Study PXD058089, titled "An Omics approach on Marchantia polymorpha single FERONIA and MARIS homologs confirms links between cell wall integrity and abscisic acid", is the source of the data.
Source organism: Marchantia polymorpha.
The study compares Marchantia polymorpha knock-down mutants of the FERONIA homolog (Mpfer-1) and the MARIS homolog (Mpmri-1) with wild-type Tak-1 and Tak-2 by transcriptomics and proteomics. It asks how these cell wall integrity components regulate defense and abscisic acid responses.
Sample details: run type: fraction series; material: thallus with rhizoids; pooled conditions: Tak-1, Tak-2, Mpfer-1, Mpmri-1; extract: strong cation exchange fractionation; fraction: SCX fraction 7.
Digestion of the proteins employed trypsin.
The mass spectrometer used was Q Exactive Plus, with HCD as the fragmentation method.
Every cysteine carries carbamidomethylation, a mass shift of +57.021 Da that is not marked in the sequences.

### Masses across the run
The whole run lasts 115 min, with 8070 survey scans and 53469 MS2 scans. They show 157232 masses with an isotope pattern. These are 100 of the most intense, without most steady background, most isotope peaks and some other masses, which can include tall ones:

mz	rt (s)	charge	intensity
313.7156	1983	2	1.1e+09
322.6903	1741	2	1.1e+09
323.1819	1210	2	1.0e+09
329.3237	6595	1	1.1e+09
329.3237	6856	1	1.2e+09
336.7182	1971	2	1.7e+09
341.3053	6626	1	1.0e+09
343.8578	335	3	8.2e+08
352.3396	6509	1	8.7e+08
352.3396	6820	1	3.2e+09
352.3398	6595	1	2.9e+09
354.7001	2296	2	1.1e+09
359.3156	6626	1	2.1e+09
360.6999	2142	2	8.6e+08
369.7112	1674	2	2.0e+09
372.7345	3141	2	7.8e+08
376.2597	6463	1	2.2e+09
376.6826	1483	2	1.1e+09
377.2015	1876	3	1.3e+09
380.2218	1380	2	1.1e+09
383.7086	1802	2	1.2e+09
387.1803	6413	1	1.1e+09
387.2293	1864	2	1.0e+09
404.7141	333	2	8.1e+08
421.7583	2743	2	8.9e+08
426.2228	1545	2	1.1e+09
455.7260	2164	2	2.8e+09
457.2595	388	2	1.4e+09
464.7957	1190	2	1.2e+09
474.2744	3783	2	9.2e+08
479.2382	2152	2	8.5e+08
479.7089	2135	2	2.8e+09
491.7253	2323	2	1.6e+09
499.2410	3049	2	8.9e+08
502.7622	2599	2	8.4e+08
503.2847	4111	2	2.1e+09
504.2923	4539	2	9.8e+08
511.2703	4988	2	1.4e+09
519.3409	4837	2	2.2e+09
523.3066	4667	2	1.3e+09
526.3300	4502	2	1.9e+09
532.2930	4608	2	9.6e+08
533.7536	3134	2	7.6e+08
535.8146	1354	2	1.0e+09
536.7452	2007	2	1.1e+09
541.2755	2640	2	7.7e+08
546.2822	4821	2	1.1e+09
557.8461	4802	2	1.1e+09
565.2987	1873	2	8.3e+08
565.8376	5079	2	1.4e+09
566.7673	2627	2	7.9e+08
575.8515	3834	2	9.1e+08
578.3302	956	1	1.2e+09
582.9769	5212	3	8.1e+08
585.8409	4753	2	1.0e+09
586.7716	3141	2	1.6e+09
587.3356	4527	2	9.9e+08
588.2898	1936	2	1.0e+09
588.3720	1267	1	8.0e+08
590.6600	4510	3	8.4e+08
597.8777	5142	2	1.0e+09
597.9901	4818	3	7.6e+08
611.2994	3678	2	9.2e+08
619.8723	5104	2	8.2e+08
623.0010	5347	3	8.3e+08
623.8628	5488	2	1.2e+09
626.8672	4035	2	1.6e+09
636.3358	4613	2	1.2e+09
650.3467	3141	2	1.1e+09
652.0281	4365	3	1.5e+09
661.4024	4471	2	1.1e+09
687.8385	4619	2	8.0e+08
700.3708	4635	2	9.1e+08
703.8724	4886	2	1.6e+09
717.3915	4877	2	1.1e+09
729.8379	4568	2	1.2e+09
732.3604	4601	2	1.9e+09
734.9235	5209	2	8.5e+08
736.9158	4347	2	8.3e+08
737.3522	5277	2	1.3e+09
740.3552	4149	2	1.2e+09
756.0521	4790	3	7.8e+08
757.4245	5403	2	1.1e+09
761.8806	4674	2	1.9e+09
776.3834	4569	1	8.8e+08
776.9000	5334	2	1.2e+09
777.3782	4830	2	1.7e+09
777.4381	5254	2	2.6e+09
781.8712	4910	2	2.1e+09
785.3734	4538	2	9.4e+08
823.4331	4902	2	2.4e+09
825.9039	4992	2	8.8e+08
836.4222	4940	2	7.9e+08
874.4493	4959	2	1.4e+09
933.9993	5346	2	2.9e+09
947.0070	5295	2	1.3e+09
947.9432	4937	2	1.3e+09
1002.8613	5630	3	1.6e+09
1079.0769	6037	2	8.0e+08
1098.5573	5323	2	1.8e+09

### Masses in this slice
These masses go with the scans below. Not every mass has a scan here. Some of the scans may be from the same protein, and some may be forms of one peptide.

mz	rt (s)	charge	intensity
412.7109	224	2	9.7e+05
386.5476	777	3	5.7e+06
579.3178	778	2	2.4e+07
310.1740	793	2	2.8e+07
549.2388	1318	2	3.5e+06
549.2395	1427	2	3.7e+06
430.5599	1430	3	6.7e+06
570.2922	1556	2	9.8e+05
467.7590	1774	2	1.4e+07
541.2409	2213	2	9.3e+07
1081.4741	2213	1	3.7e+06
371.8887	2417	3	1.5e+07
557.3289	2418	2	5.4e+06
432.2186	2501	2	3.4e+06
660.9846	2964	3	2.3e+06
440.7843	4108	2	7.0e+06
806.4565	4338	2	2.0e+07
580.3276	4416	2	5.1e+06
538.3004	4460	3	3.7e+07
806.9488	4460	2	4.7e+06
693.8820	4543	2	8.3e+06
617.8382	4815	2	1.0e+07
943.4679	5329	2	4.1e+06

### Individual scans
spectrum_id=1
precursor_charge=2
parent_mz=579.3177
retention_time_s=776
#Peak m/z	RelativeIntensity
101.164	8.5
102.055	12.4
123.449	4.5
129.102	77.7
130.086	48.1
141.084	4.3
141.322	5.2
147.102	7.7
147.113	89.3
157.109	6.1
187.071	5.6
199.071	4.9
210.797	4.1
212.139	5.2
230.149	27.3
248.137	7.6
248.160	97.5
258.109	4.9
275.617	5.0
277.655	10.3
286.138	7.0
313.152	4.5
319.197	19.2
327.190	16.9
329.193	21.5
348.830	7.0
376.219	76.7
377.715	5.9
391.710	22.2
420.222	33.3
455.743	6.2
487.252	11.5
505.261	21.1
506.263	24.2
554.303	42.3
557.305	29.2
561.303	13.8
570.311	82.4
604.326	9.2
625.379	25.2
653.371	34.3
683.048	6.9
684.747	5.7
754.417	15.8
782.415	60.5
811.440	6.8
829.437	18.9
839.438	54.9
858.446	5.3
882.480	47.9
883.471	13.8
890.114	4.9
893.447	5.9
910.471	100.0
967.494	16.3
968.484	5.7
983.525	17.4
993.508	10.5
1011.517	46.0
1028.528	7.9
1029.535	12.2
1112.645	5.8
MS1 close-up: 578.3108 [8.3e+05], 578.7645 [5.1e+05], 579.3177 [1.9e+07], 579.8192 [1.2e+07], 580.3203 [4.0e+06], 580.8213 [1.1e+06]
Fragment annotation:
y1 +K: 147.113
y2 +T: 248.160
y3 +A: 319.197
y4 +G: 376.219
y5 +E: 505.261
y6 +V: 604.326
y8 +PQ: 829.437
b3 +RAT: 329.193
b5 +PQ: 554.303
b5++: 277.655
b6 +V: 653.371
b6++: 327.190
b7 +E: 782.415
b7++: 391.710
b8 +G: 839.438
b8++: 420.222
b9 +A: 910.471
b9++: 455.743
b10 +T: 1011.517
b10++: 506.263
y1-H2O: 129.102
y1-NH3: 130.086
y2-H2O: 230.149
y5-H2O: 487.252
b9-NH3: 893.447
b10-H2O: 993.508
a6: 625.379
a7: 754.417
a8: 811.440
a9: 882.480
a10: 983.525
prec-H2O++: 570.311
EG internal: 187.071
EGA internal: 258.109
VEG internal: 286.138
imm E: 102.055
Possible peptides:
- RATPQVEGATK - confident, 99%
Protein: Large ribosomal subunit protein uL4 C-terminal domain-containing protein (AXG93_2779s1090, A0A176W4M1)

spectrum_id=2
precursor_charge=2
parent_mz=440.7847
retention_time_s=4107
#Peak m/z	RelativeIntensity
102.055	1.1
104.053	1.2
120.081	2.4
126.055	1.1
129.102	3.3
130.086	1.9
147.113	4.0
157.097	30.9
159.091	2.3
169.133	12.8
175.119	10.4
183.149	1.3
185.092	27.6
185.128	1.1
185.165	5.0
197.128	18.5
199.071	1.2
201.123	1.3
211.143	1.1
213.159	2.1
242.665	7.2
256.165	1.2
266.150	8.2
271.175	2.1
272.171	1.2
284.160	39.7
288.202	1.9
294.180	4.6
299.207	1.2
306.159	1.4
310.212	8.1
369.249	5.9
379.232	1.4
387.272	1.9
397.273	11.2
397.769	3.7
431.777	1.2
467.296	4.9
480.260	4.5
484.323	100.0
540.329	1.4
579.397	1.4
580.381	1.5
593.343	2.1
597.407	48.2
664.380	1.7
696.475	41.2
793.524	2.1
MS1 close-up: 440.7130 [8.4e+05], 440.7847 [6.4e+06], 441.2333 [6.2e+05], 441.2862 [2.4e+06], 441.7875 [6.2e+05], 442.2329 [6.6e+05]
Fragment annotation:
y1 +R: 175.119
y2 +L: 288.202
y3 +V: 387.272
y4 +P: 484.323
y4++: 242.665
y5 +L: 597.407
y5++: 299.207
y6 +V: 696.475
y7 +P: 793.524
b2 +SP: 185.092
b3 +V: 284.160
y2-NH3: 271.175
y4-NH3: 467.296
y5-NH3: 580.381
b3-H2O: 266.150
b4-H2O: 379.232
a2: 157.097
a3: 256.165
prec-H2O++: 431.777
PV-CO internal: 169.133
LP-CO internal: 183.149
VL-CO internal: 185.165
PV internal: 197.128
LP internal: 211.143
VL internal: 213.159
PVL internal: 310.212
Possible peptides:
- SPVLPVLR - confident, 99%
Protein: SEC7 domain-containing protein (AXG93_2637s1050, A0A176VEI4)

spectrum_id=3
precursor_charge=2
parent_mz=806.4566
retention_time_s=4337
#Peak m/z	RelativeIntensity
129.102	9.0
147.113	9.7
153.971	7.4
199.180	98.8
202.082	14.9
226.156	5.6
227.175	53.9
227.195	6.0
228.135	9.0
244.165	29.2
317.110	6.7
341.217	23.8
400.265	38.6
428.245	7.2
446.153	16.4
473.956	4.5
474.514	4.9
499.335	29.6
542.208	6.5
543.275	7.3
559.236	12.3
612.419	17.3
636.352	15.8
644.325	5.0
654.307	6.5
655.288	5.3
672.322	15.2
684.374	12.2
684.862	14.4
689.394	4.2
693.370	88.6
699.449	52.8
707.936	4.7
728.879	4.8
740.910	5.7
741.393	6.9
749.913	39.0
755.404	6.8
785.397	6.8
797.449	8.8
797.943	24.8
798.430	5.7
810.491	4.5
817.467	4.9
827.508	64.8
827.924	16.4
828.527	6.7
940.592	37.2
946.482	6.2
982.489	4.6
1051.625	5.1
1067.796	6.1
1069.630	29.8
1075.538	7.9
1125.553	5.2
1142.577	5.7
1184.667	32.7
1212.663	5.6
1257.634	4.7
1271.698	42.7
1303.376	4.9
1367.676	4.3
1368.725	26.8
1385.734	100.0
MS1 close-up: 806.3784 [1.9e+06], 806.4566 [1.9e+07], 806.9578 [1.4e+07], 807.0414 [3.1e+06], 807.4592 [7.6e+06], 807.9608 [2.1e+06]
Fragment annotation:
y1 +K: 147.113
y2 +P: 244.165
y3 +R: 400.265
y4 +V: 499.335
y5 +I: 612.419
y6 +S: 699.449
y7 +Q: 827.508
y8 +I: 940.592
y9 +E: 1069.630
y10 +D: 1184.667
y11 +S: 1271.698
y11++: 636.352
y12 +N: 1385.734
y12++: 693.370
y13++ +I: 749.913
b2 +II: 227.175
b3 +N: 341.217
b4 +S: 428.245
b5 +D: 543.275
b6 +E: 672.322
b7 +I: 785.397
y1-H2O: 129.102
y2-H2O: 226.156
y7-NH3: 810.491
y9-H2O: 1051.625
y12-H2O++: 684.374
y12-NH3++: 684.862
y13-H2O++: 740.910
y13-NH3++: 741.393
b6-H2O: 654.307
b6-NH3: 655.288
b9-H2O: 982.489
a2: 199.180
a6: 644.325
prec-H2O++: 797.449
prec-NH3++: 797.943
NS internal: 202.082
IN internal: 228.135
NSD internal: 317.110
NSDE internal: 446.153
Possible peptides:
- IINSDEIQSIVRPK - confident, 99%
Protein: Large ribosomal subunit protein uL4 C-terminal domain-containing protein (AXG93_2779s1090, A0A176W4M1)

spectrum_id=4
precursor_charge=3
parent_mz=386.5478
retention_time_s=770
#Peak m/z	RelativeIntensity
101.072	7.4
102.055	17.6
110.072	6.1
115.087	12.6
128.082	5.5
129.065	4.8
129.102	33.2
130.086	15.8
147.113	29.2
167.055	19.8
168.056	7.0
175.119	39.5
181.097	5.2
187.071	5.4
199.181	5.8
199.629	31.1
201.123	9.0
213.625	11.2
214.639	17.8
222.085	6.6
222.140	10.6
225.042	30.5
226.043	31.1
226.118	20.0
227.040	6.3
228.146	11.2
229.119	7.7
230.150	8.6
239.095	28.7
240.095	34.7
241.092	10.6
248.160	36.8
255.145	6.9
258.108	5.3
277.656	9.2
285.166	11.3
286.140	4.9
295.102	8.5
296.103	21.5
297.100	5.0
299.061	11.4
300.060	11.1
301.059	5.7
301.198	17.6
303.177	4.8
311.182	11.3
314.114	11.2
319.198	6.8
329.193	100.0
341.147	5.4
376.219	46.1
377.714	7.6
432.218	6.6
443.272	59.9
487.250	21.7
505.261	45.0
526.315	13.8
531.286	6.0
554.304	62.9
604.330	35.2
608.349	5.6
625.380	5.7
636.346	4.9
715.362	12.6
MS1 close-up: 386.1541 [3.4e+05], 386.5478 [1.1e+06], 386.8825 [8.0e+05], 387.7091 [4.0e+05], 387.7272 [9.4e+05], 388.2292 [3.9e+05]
The same neutral mass as scan 1, in a different charge state and at about the same time. Recurring here: that scan's b5, b5++, y1, y2, y3, y4, y5 and y6.
Fragment annotation:
y1 +K: 147.113
y2 +T: 248.160
y3 +A: 319.198
y4 +G: 376.219
y5 +E: 505.261
y6 +V: 604.330
b2 +RA: 228.146
b3 +T: 329.193
b4++ +P: 213.625
b5 +Q: 554.304
b5++: 277.656
y1-H2O: 129.102
y1-NH3: 130.086
y2-H2O: 230.150
y5-H2O: 487.250
y7-NH3: 715.362
b3-H2O: 311.182
b6-NH3: 636.346
a3: 301.198
GA internal: 129.065
EG internal: 187.071
VE-CO internal: 201.123
PQ internal: 226.118
VE internal: 229.119
EGA-H2O internal: 240.095
EGA internal: 258.108
VEG internal: 286.140
imm Q: 101.072
imm E: 102.055
Possible peptides:
- RATPQVEGATK - confident, 99%
Protein: Large ribosomal subunit protein uL4 C-terminal domain-containing protein (AXG93_2779s1090, A0A176W4M1)

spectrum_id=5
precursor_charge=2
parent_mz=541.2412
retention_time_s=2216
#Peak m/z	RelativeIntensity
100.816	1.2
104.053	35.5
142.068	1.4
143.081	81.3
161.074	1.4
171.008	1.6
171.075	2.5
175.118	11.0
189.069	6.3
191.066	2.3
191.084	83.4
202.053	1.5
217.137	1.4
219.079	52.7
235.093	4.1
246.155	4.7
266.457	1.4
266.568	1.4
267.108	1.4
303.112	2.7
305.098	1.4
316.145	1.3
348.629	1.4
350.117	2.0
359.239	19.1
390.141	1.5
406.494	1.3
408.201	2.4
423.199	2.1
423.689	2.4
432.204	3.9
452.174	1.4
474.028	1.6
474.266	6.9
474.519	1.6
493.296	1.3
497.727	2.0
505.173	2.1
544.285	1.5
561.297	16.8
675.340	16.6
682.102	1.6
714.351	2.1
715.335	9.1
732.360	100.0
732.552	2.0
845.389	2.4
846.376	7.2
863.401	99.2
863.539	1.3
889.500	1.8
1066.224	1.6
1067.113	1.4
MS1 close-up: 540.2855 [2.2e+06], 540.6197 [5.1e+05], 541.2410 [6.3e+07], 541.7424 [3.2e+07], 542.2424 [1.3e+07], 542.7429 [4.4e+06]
Fragment annotation:
y1 +R: 175.118
y2 +A: 246.155
y3 +L: 359.239
y4 +D: 474.266
y5 +S: 561.297
y6 +N: 675.340
y7 +G: 732.360
y8 +M: 863.401
y8++: 432.204
y9++ +M: 497.727
b2 +SM: 219.079
b3 +M: 350.117
y7-H2O: 714.351
y7-NH3: 715.335
y8-H2O: 845.389
y8-NH3: 846.376
y8-H2O++: 423.199
y8-NH3++: 423.689
a2: 191.084
MG-CO internal: 161.074
MG internal: 189.069
MGN internal: 303.112
MGNS internal: 390.141
imm M: 104.053
Possible peptides:
- SMMGNSDLAR - confident, 99%
Protein: Large ribosomal subunit protein uL4 C-terminal domain-containing protein (AXG93_2779s1090, A0A176W4M1)

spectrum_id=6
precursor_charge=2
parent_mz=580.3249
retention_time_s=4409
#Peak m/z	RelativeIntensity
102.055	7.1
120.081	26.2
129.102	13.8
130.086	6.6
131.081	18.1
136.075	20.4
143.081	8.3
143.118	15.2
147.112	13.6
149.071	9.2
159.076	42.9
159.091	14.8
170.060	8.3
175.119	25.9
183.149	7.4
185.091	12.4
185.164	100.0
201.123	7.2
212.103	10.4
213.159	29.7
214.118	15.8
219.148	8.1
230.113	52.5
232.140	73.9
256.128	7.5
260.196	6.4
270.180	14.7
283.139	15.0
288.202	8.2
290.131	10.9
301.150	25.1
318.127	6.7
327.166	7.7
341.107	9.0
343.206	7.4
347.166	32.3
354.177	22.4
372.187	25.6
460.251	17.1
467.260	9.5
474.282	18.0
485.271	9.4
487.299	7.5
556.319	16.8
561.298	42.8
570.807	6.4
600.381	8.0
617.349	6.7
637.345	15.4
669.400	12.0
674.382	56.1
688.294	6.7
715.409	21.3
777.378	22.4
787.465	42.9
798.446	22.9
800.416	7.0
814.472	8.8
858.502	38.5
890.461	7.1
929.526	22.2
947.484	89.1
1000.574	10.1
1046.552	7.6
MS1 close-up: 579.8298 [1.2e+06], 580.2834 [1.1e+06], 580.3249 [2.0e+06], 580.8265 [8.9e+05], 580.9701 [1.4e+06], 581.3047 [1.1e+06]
Fragment annotation:
y1 +K: 147.112
y2 +L: 260.196
y5 +EEV: 617.349
y6 +C: 777.378
y7 +L: 890.461
y8 +G: 947.484
y9 +V: 1046.552
b2 +LV: 213.159
b3 +G: 270.180
y1-H2O: 129.102
y1-NH3: 130.086
a2: 185.164
imm E: 102.055
Possible peptides:
- LVGLCEEVLK - confident, 99%
Protein: SEC7 domain-containing protein (AXG93_2637s1050, A0A176VEI4)
Probable second peptide in the scan: CPDIEVNVVDISKPR (3+), giving y1 175.119, y4 487.299, y5 600.381, y6 715.409, y7 814.472

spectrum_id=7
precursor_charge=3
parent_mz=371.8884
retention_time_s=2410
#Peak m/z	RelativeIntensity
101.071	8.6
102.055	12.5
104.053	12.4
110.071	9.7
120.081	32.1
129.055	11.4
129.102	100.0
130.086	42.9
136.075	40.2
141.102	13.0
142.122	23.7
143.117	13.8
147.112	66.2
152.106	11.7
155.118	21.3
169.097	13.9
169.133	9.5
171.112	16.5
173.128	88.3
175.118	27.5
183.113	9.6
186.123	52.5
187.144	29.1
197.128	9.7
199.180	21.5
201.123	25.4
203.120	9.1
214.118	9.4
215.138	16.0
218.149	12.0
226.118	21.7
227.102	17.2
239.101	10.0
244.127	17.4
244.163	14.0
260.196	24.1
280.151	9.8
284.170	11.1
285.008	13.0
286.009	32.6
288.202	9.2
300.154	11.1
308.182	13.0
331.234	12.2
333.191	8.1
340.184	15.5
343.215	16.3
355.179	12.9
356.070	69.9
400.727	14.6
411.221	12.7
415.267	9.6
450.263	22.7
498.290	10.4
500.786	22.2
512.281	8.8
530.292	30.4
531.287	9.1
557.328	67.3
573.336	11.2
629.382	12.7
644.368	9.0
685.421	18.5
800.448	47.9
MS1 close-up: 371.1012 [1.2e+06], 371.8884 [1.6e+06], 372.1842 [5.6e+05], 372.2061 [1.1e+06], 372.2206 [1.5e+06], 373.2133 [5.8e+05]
Fragment annotation:
y1 +K: 147.112
y2 +A: 218.149
y3 +L: 331.234
y6 +KPE: 685.421
y6++: 343.215
y7 +D: 800.448
y7++: 400.727
y8++ +V: 450.263
y9++ +T: 500.786
b2 +LT: 215.138
b5 +VDK: 557.328
y1-H2O: 129.102
y1-NH3: 130.086
y2-NH3: 201.123
b2-H2O: 197.128
b4-H2O: 411.221
a2: 187.144
PEL internal: 340.184
imm E: 102.055
Possible peptides:
- LTVDKPELAK - confident, 99%
Protein: SEC7 domain-containing protein (AXG93_2637s1050, A0A176VEI4)

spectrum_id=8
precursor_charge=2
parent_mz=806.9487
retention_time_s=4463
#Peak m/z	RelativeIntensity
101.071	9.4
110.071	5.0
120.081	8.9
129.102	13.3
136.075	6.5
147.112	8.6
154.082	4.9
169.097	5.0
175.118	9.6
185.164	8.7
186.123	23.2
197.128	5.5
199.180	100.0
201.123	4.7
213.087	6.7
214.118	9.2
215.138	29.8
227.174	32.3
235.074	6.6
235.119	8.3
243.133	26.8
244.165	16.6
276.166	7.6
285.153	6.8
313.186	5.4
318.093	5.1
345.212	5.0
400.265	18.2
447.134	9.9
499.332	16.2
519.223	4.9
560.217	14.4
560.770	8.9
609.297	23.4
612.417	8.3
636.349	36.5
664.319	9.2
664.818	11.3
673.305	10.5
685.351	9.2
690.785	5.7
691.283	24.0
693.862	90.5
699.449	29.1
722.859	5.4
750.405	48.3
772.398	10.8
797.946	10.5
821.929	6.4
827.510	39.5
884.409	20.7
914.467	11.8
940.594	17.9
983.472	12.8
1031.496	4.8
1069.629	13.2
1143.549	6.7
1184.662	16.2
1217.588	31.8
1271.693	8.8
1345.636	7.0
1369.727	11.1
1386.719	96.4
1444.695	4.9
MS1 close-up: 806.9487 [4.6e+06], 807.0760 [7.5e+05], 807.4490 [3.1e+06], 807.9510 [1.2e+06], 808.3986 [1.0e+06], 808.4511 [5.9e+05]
Relative to scan 3, this peptide measures about 0.98 Da heavier. Recurring here: that scan's y5, y6, y7, y8, y9, y10, y11 and y11++. Moved by the same mass, divided by the ion's charge: scan 3's b6 to 673.305, y12 to 1386.719, y12++ to 693.862, y13++ to 750.405.
Fragment annotation:
y1 +K: 147.112
y2 +P: 244.165
y3 +R: 400.265
y4 +V: 499.332
y5 +I: 612.417
y6 +S: 699.449
y7 +Q: 827.510
y8 +I: 940.594
y9 +E: 1069.629
y10 +D: 1184.662
y11 +S: 1271.693
y11++: 636.349
y12 +N[Deamidated]: 1386.719
y12++: 693.862
y13++ +I: 750.405
b2 +II: 227.174
b6: 673.305
b12: 1369.727
y1-H2O: 129.102
y12-NH3++: 685.351
b9-H2O: 983.472
a2: 199.180
prec-H2O++: 797.946
SI internal: 201.123
EI-CO internal: 215.138
EI internal: 243.133
N[Deamidated]SD internal: 318.093
N[Deamidated]SDE internal: 447.134
imm Q: 101.071
Possible peptides:
- IIN[Deamidated]SDEIQSIVRPK - confident, 99%
Protein: Large ribosomal subunit protein uL4 C-terminal domain-containing protein (AXG93_2779s1090, A0A176W4M1)

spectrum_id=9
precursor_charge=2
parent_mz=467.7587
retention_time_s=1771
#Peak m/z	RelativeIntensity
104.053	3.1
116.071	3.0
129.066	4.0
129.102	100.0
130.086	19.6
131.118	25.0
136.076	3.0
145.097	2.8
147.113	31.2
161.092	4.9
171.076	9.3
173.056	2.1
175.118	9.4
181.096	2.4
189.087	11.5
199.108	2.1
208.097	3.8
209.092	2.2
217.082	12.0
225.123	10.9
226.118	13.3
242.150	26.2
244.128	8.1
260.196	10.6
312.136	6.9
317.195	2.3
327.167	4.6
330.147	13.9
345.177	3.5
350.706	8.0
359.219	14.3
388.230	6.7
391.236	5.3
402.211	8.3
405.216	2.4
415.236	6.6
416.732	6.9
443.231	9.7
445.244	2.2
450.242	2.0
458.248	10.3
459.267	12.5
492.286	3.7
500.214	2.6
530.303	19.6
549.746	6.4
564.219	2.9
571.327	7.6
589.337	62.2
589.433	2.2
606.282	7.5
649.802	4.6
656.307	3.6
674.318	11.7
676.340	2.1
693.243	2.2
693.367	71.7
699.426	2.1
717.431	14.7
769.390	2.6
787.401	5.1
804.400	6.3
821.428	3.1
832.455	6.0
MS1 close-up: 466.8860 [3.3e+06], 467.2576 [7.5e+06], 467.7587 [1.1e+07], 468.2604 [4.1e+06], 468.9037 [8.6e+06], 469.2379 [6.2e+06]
Fragment annotation:
y1 +R: 175.118
y3 +AA: 317.195
y4 +A: 388.230
y5 +A: 459.267
y6 +A: 530.303
y7 +Y: 693.367
y8 +Q: 821.428
b2 +LQ: 242.150
b3 +Y: 405.216
y7-NH3: 676.340
y8-NH3: 804.400
b2-NH3: 225.123
imm Y: 136.076
Possible peptides:
- LQYAAAAAR - confident, 99%
Protein: SEC7 domain-containing protein (AXG93_2637s1050, A0A176VEI4)

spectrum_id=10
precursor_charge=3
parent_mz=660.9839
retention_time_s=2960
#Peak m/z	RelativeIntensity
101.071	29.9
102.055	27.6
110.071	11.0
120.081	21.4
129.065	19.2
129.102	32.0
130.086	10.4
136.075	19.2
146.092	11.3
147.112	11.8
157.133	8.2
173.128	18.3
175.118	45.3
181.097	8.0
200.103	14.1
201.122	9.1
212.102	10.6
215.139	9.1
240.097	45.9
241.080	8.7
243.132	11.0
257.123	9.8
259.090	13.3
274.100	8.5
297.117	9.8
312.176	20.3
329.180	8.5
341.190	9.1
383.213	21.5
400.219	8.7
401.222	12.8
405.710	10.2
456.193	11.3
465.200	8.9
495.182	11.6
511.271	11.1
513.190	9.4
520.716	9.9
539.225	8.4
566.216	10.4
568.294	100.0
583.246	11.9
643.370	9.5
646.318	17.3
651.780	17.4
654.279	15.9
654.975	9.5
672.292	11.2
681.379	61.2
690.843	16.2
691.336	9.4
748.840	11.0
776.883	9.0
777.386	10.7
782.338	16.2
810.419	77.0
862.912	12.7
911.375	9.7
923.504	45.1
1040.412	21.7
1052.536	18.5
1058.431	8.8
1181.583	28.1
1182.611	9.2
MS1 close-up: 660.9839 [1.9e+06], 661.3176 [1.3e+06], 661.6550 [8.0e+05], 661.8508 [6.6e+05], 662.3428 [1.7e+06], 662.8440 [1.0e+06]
Fragment annotation:
y1 +R: 175.118
y2 +H: 312.176
y3 +A: 383.213
y4 +Q: 511.271
y5 +G: 568.294
y6 +I: 681.379
y6++: 341.190
y7 +E: 810.419
y7++: 405.710
y8 +L: 923.504
y9 +E: 1052.536
y10 +E: 1181.583
y12++ +AQ: 690.843
y14++ +TA: 776.883
y16++ +GD: 862.912
b2 +QQ: 257.123
b7: 672.292
b10 +QEE: 1058.431
y11-H2O++: 646.318
b2-NH3: 240.097
b3-NH3: 297.117
b5-NH3: 513.190
b6-H2O: 583.246
b7-H2O: 654.279
b8-H2O: 782.338
b9-H2O: 911.375
b10-H2O: 1040.412
a1: 101.071
prec-H2O+++: 654.975
AQ internal: 200.103
EL-CO internal: 215.139
EE-H2O internal: 241.080
EL internal: 243.132
EE internal: 259.090
GDT internal: 274.100
imm E: 102.055
imm H: 110.071
y14++ iso1: 777.386
Possible peptides:
- QQGDTAAQEELEIGQAHR - confident, 99%
Protein: SEC7 domain-containing protein (AXG93_2637s1050, A0A176VEI4)

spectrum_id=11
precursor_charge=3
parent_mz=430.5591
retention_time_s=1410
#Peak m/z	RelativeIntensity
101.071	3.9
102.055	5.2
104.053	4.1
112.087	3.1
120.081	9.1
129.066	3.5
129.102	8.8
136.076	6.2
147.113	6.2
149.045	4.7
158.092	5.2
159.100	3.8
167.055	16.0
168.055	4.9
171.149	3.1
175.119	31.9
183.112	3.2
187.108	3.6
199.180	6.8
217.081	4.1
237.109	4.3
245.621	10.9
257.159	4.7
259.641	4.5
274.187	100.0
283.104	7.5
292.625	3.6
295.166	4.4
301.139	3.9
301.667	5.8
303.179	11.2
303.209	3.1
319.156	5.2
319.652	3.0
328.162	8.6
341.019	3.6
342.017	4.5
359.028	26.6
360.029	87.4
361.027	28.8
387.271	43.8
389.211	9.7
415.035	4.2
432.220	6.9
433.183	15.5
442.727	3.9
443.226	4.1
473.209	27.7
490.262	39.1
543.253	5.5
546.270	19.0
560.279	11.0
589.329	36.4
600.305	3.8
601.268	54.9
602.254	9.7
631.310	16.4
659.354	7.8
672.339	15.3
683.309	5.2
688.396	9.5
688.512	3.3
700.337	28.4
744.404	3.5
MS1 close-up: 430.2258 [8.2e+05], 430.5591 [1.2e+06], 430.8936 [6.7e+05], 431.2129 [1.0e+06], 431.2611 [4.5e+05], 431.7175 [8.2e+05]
Fragment annotation:
y1 +R: 175.119
y2 +Q: 303.179
y3 +E: 432.220
y4 +Q: 560.279
y5 +A: 631.310
y6 +I: 744.404
b3 +RM[Oxidation]E: 433.183
b4 +L: 546.270
b5 +I: 659.354
y1-NH3: 158.092
y4-NH3: 543.253
imm Q: 101.071
imm E: 102.055
imm M: 104.053
imm R-NH3: 112.087
Possible peptides:
- RM[Oxidation]ELIAQEQR - confident, 98%
Protein: Large ribosomal subunit protein uL4 C-terminal domain-containing protein (AXG93_2779s1090, A0A176W4M1)
Probable second peptide in the scan: SRNDQVVTDVR (3+), giving y2 274.187, y3 389.211, b4 473.209, y4 490.262, y5 589.329, b5 601.268, y6 688.396, b6 700.337

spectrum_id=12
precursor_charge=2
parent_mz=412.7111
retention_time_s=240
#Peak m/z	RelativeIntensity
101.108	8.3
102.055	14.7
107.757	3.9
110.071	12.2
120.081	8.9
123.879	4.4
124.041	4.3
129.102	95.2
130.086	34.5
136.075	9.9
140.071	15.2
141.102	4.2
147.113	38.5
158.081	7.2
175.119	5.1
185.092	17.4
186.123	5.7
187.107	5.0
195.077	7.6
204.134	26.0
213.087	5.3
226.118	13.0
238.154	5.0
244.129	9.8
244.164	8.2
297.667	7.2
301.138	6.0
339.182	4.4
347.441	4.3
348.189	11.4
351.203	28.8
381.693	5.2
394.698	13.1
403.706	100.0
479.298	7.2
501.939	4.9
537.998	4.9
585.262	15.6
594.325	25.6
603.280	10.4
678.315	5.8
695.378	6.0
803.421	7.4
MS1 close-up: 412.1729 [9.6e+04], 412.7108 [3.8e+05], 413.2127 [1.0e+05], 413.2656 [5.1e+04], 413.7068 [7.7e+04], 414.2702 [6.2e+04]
Fragment annotation:
y1 +K: 147.113
y2 +G: 204.134
y3 +F: 351.203
y4 +K: 479.298
y5 +D: 594.325
y5++: 297.667
y6 +T: 695.378
y6++: 348.189
b6: 678.315
y1-H2O: 129.102
y1-NH3: 130.086
y2-H2O: 186.123
y2-NH3: 187.107
y6-H2O++: 339.182
b2-H2O: 213.087
b5-H2O: 603.280
a1: 102.055
prec-H2O++: 403.706
DK internal: 244.129
imm K: 101.108
imm F: 120.081
Possible peptides:
- ETDKFGK - confident, 99%
Protein: SEC7 domain-containing protein (AXG93_2637s1050, A0A176VEI4)

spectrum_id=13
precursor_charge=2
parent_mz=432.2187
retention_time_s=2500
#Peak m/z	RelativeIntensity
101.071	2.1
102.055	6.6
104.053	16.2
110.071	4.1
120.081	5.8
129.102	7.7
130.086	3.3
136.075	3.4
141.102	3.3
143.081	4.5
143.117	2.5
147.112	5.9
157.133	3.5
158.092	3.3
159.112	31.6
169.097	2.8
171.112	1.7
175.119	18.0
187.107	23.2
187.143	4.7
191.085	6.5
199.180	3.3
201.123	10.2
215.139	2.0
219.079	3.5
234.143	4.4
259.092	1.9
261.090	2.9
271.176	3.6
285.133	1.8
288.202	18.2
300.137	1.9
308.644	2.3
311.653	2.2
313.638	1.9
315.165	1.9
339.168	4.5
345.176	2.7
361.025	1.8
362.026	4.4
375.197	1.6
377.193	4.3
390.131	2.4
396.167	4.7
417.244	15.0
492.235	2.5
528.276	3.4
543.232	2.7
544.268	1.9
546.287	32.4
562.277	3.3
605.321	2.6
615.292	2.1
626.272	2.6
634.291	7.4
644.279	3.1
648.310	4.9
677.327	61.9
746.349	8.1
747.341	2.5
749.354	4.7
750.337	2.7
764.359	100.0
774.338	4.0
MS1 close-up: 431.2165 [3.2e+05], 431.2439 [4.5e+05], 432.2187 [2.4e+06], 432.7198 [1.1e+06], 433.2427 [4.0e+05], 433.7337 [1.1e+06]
Fragment annotation:
y1 +R: 175.119
y2 +L: 288.202
y3 +E: 417.244
y4 +E: 546.287
y5 +M: 677.327
y5++: 339.168
y6 +S: 764.359
b2 +VS: 187.107
y1-NH3: 158.092
y2-NH3: 271.176
y4-H2O: 528.276
y6-H2O: 746.349
b2-H2O: 169.097
b3-H2O: 300.137
a2: 159.112
SM-CO internal: 191.085
SM internal: 219.079
EE internal: 259.092
ME internal: 261.090
MEE internal: 390.131
imm E: 102.055
imm M: 104.053
Possible peptides:
- VSMEELR - confident, 99%
Protein: SEC7 domain-containing protein (AXG93_2637s1050, A0A176VEI4)

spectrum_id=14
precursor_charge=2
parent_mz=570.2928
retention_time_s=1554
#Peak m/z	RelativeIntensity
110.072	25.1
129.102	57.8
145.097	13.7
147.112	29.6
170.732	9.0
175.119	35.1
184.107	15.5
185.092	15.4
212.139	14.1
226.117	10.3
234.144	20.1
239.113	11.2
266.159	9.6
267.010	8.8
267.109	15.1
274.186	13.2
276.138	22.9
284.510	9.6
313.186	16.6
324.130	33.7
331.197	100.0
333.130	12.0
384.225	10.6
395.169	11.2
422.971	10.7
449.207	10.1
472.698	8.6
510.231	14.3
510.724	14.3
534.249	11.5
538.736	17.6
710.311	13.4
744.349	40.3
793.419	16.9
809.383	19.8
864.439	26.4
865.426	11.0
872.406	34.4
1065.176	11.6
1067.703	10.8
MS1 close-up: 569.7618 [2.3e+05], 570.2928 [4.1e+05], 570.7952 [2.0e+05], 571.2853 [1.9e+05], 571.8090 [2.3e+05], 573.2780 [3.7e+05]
Fragment annotation:
y1 +K: 147.112
y2 +S: 234.144
y3 +P: 331.197
y7: 793.419
y8 +A: 864.439
b2 +M[Oxidation]K: 276.138
b6: 710.311
b7 +V: 809.383
y1-H2O: 129.102
y3-H2O: 313.186
b2-CH4SO: 212.139
Possible peptides:
- M[Oxidation]KADTFVPSK - confident, 99%
Protein: SEC7 domain-containing protein (AXG93_2637s1050, A0A176VEI4)

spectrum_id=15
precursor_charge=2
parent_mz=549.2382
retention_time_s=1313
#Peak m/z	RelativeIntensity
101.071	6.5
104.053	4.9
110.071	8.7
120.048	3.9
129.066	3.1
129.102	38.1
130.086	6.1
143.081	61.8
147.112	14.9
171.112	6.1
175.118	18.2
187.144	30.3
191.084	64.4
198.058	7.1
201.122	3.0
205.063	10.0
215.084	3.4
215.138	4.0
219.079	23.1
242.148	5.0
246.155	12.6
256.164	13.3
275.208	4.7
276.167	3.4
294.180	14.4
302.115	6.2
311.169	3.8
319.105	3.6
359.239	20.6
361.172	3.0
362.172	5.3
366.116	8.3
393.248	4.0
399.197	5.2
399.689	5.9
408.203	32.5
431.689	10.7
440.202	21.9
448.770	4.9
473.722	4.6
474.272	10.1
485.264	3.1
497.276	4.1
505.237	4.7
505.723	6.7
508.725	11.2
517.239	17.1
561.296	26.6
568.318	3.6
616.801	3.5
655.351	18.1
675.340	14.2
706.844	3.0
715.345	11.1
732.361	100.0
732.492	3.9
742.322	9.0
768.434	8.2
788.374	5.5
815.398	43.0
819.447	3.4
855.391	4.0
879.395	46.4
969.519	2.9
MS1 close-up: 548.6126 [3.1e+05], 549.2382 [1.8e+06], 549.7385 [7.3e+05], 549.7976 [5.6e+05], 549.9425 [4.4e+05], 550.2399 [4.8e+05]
Compared with scan 5, this peptide measures about 15.99 Da heavier. Shared peaks include scan 5's b2, y1, y2, y3, y5, y6 and y7. Shifted by that mass, divided by the ion's charge: scan 5's b3 to 366.116, y8 to 879.395, y8++ to 440.202, y9++ to 505.723.
Fragment annotation:
y1 +R: 175.118
y2 +A: 246.155
y3 +L: 359.239
y5 +SD: 561.296
y6 +N: 675.340
y7 +G: 732.361
y8 +M[Oxidation]: 879.395
y8++: 440.202
y9++ +M: 505.723
b2 +SM: 219.079
b3 +M[Oxidation]: 366.116
y8-CH4SO: 815.398
y8-CH4SO++: 408.203
y8-NH3++: 431.689
y9-CH4SO++: 473.722
b3-CH4SO: 302.115
a2: 191.084
prec-CH4SO++: 517.239
M[Oxidation]G internal: 205.063
M[Oxidation]GN internal: 319.105
imm M: 104.053
Possible peptides:
- SMM[Oxidation]GNSDLAR - confident, 99%
Protein: Large ribosomal subunit protein uL4 C-terminal domain-containing protein (AXG93_2779s1090, A0A176W4M1)

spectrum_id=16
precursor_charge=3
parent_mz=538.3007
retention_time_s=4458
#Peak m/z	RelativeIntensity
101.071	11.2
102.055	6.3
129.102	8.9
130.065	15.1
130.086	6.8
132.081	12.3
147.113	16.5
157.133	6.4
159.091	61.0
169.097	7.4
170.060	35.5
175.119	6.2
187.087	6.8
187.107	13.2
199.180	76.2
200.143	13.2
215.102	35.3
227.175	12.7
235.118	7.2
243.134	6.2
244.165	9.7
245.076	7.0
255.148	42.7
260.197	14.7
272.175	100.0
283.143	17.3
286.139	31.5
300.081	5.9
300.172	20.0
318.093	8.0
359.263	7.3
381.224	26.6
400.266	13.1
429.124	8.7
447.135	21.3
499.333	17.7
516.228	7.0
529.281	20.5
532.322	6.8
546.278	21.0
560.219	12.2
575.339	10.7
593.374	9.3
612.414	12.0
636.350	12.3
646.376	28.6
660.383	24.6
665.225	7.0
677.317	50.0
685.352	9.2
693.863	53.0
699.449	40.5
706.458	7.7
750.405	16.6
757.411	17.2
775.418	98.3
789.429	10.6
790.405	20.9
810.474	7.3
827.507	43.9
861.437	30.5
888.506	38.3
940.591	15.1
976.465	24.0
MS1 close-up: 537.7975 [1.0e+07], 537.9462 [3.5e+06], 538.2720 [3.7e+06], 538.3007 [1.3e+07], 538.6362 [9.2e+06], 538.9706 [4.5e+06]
Same neutral mass as scan 8, at another charge and at about the same time. Shared peaks include scan 8's y4, y5, y6, y7, y8, y11++, y12++ and y13++.
Fragment annotation:
y1 +K: 147.113
y2 +P: 244.165
y3 +R: 400.266
y4 +V: 499.333
y5 +I: 612.414
y6 +S: 699.449
y7 +Q: 827.507
y8 +I: 940.591
y11++ +SDE: 636.350
y12++ +N[Deamidated]: 693.863
y13++ +I: 750.405
b2 +II: 227.175
y1-H2O: 129.102
y1-NH3: 130.086
y7-NH3: 810.474
y12-NH3++: 685.352
a2: 199.180
N[Deamidated]SD-H2O internal: 300.081
N[Deamidated]SD internal: 318.093
N[Deamidated]SDE internal: 447.135
imm Q: 101.071
imm E: 102.055
Possible peptides:
- IIN[Deamidated]SDEIQSIVRPK - confident, 99%
Protein: Large ribosomal subunit protein uL4 C-terminal domain-containing protein (AXG93_2779s1090, A0A176W4M1)

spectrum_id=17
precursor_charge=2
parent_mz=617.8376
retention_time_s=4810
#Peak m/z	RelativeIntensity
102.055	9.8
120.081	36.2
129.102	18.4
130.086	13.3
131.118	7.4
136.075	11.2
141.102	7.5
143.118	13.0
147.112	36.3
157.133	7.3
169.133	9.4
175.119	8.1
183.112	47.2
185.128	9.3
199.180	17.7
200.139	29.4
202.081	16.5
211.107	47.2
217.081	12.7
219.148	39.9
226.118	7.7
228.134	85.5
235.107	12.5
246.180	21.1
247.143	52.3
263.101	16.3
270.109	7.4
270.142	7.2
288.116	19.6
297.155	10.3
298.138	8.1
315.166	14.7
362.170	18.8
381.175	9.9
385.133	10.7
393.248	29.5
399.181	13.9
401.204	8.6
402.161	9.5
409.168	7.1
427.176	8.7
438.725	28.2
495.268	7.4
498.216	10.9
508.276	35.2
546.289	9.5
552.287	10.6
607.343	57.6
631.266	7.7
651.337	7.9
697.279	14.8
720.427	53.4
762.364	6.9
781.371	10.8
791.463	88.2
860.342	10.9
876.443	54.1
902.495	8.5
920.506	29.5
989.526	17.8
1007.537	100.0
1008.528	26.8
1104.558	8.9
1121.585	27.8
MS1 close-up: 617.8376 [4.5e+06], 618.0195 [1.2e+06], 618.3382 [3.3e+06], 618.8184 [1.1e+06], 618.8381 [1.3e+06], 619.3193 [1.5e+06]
Fragment annotation:
y1 +K: 147.112
y2 +V: 246.180
y3 +F: 393.248
y4 +D: 508.276
y5 +V: 607.343
y6 +I: 720.427
y7 +A: 791.463
y8 +E: 920.506
y9 +S: 1007.537
y10 +N: 1121.585
b2 +LN: 228.134
b3 +S: 315.166
y1-H2O: 129.102
y1-NH3: 130.086
y8-H2O: 902.495
y9-H2O: 989.526
y9-H2O++: 495.268
y10-NH3: 1104.558
y10-H2O++: 552.287
b2-NH3: 211.107
b3-H2O: 297.155
b3-NH3: 298.138
b5-NH3: 498.216
a2: 200.139
AI-CO internal: 157.133
AI internal: 185.128
NS internal: 202.081
SE internal: 217.081
FV-CO internal: 219.148
DF-CO internal: 235.107
FV internal: 247.143
DF internal: 263.101
SEA-H2O internal: 270.109
SEA internal: 288.116
VDF internal: 362.170
SEAI internal: 401.204
NSEA internal: 402.161
imm E: 102.055
imm F: 120.081
Possible peptides:
- LNSEAIVDFVK - confident, 99%
Protein: SEC7 domain-containing protein (AXG93_2637s1050, A0A176VEI4)

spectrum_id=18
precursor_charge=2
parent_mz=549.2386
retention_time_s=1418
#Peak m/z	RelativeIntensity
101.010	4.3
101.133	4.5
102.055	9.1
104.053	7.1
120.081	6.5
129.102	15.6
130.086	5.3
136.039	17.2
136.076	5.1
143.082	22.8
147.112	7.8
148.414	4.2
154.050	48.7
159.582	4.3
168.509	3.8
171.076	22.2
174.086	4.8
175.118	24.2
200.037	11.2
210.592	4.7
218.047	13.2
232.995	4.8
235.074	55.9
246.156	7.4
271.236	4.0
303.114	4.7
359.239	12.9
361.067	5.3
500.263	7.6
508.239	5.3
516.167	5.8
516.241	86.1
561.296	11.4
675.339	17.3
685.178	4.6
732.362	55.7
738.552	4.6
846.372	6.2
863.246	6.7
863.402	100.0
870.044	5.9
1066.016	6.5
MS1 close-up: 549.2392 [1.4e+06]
The same precursor as scan 15, but 2 min later. A modification may sit on another residue here, which would move the fragments between the two sites. Shared peaks include that scan's y1, y2, y3, y5, y6 and y7.
Fragment annotation:
y1 +R: 175.118
y2 +A: 246.156
y3 +L: 359.239
y5 +SD: 561.296
y6 +N: 675.339
y7 +G: 732.362
y8 +M: 863.402
b2 +SM[Oxidation]: 235.074
y8-NH3: 846.372
b2-CH4SO: 171.076
MGN internal: 303.114
imm M: 104.053
Possible peptides:
- SM[Oxidation]MGNSDLAR - confident, 99%
Protein: Large ribosomal subunit protein uL4 C-terminal domain-containing protein (AXG93_2779s1090, A0A176W4M1)

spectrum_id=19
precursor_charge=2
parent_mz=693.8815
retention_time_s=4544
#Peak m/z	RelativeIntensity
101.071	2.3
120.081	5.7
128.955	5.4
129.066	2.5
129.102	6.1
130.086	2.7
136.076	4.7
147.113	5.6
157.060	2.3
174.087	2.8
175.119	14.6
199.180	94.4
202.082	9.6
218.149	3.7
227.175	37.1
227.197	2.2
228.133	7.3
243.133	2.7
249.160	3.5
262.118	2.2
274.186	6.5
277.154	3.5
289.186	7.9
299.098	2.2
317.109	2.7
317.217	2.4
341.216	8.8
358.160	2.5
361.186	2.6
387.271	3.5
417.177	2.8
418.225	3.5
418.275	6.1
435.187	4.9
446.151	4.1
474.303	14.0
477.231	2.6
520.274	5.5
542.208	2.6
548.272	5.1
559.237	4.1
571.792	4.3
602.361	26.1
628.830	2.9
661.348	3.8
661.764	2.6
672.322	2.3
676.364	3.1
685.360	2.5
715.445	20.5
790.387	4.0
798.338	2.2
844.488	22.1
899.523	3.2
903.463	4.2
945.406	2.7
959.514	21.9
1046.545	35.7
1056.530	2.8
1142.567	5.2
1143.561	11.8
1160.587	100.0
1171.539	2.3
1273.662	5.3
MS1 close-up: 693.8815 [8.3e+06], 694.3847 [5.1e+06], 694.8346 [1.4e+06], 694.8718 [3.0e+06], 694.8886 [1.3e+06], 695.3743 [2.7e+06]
Compared with scan 3, the neutral mass is about 225.15 Da lighter. Recurring here: scan 3's b2, b3 and b6. Moved by the same mass: that scan's y3 to 175.119 (y1 here), y4 to 274.186 (y2 here), y5 to 387.271 (y3 here), y6 to 474.303 (y4 here), y7 to 602.361 (y5 here).
Fragment annotation:
y1 +R: 175.119
y2 +V: 274.186
y3 +I: 387.271
y4 +S: 474.303
y5 +Q: 602.361
y6 +I: 715.445
y7 +E: 844.488
y8 +D: 959.514
y9 +S: 1046.545
y10 +N: 1160.587
y11 +I: 1273.662
b2 +II: 227.175
b3 +N: 341.216
b6 +SDE: 672.322
y10-H2O: 1142.567
y10-NH3: 1143.561
y10-H2O++: 571.792
y11-NH3++: 628.830
a2: 199.180
NS-CO internal: 174.087
NS internal: 202.082
IN internal: 228.133
EI internal: 243.133
NSD-H2O internal: 299.098
NSD internal: 317.109
DEI internal: 358.160
NSDE internal: 446.151
imm Q: 101.071
Possible peptides:
- IINSDEIQSIVR - confident, 99%
Protein: Large ribosomal subunit protein uL4 C-terminal domain-containing protein (AXG93_2779s1090, A0A176W4M1)

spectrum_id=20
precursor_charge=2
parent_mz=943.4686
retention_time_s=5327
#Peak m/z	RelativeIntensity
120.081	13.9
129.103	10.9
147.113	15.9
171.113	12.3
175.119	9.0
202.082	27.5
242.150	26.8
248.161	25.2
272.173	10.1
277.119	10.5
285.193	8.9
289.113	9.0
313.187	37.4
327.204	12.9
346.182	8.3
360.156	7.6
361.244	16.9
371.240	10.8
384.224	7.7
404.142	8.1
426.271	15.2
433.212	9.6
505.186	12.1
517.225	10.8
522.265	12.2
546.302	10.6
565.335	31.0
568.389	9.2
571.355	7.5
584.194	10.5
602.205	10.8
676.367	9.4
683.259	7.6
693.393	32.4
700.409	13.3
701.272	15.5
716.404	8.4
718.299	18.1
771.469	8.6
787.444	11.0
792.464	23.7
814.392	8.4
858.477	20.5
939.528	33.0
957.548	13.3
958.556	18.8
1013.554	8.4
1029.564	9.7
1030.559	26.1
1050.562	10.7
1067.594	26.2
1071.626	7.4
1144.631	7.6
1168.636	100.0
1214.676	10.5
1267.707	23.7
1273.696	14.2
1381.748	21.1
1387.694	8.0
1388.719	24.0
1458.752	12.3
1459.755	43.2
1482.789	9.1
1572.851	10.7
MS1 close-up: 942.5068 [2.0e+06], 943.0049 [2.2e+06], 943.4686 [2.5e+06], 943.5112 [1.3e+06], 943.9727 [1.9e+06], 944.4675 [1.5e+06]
Fragment annotation:
y1 +K: 147.113
y2 +T: 248.161
y3 +I: 361.244
y5 +GF: 565.335
y6 +Q: 693.393
y7 +V: 792.464
y8 +F: 939.528
y9 +Q: 1067.594
y10 +T: 1168.636
y11 +V: 1267.707
y12 +N: 1381.748
y13 +T: 1482.789
b2 +SN: 202.082
b3 +S: 289.113
b4 +D: 404.142
b5 +T: 505.186
b7 +NV: 718.299
y1-H2O: 129.103
y6-NH3: 676.367
y9-NH3: 1050.562
b6-NH3: 602.205
b7-NH3: 701.272
imm F: 120.081
Possible peptides:
- SNSDTNVTQFVQGFITK - confident, 99%
Protein: SEC7 domain-containing protein (AXG93_2637s1050, A0A176VEI4)
Probable second peptide in the scan: VAAAIADSDIVAAAVLSGNR (2+), giving b2 171.113, y1 175.119, b3 242.150, b4 313.187, y3 346.182, b5 426.271, y4 433.212, y5 546.302, y7 716.404, y8 787.444, b9 814.392, y9 858.477, y10 957.548, y15 1458.752

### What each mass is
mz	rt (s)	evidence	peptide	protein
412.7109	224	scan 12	ETDKFGK	SEC7 domain-containing protein (A0A176VEI4)
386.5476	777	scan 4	RATPQVEGATK	Large ribosomal subunit protein uL4 C-terminal domain-containing protein (A0A176W4M1)
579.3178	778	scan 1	RATPQVEGATK	Large ribosomal subunit protein uL4 C-terminal domain-containing protein (A0A176W4M1)
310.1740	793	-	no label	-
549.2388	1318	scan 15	SMM[Oxidation]GNSDLAR	Large ribosomal subunit protein uL4 C-terminal domain-containing protein (A0A176W4M1)
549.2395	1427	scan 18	SM[Oxidation]MGNSDLAR	Large ribosomal subunit protein uL4 C-terminal domain-containing protein (A0A176W4M1)
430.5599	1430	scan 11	RM[Oxidation]ELIAQEQR	Large ribosomal subunit protein uL4 C-terminal domain-containing protein (A0A176W4M1)
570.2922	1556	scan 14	M[Oxidation]KADTFVPSK	SEC7 domain-containing protein (A0A176VEI4)
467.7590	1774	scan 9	LQYAAAAAR	SEC7 domain-containing protein (A0A176VEI4)
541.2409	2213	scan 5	SMMGNSDLAR	Large ribosomal subunit protein uL4 C-terminal domain-containing protein (A0A176W4M1)
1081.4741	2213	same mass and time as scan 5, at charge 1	SMMGNSDLAR	Large ribosomal subunit protein uL4 C-terminal domain-containing protein (A0A176W4M1)
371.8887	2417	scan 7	LTVDKPELAK	SEC7 domain-containing protein (A0A176VEI4)
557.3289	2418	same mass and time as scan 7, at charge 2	LTVDKPELAK	SEC7 domain-containing protein (A0A176VEI4)
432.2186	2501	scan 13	VSMEELR	SEC7 domain-containing protein (A0A176VEI4)
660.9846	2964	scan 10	QQGDTAAQEELEIGQAHR	SEC7 domain-containing protein (A0A176VEI4)
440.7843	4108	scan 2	SPVLPVLR	SEC7 domain-containing protein (A0A176VEI4)
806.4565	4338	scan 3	IINSDEIQSIVRPK	Large ribosomal subunit protein uL4 C-terminal domain-containing protein (A0A176W4M1)
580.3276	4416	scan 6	LVGLCEEVLK	SEC7 domain-containing protein (A0A176VEI4)
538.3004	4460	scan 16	IIN[Deamidated]SDEIQSIVRPK	Large ribosomal subunit protein uL4 C-terminal domain-containing protein (A0A176W4M1)
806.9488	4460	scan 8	IIN[Deamidated]SDEIQSIVRPK	Large ribosomal subunit protein uL4 C-terminal domain-containing protein (A0A176W4M1)
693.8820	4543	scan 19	IINSDEIQSIVR	Large ribosomal subunit protein uL4 C-terminal domain-containing protein (A0A176W4M1)
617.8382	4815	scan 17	LNSEAIVDFVK	SEC7 domain-containing protein (A0A176VEI4)
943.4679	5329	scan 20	SNSDTNVTQFVQGFITK	SEC7 domain-containing protein (A0A176VEI4)

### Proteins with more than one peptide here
- Scans 1, 3, 4, 5, 8, 11, 15, 16, 18 and 19: 5 peptides of Large ribosomal subunit protein uL4 C-terminal domain-containing protein (AXG93_2779s1090, A0A176W4M1). These scans cover residues 284-307, 339-348 and 360-370 of its 404 residues.
- Scans 2, 6, 7, 9, 10, 12, 13, 14, 17 and 20: 10 peptides of SEC7 domain-containing protein (AXG93_2637s1050, A0A176VEI4). These scans cover residues 409-425, 967-976, 1176-1183, 1191-1199, 1249-1259, 1264-1270, 1480-1486, 1712-1729, 1826-1835 and 1843-1852 of its 1955 residues.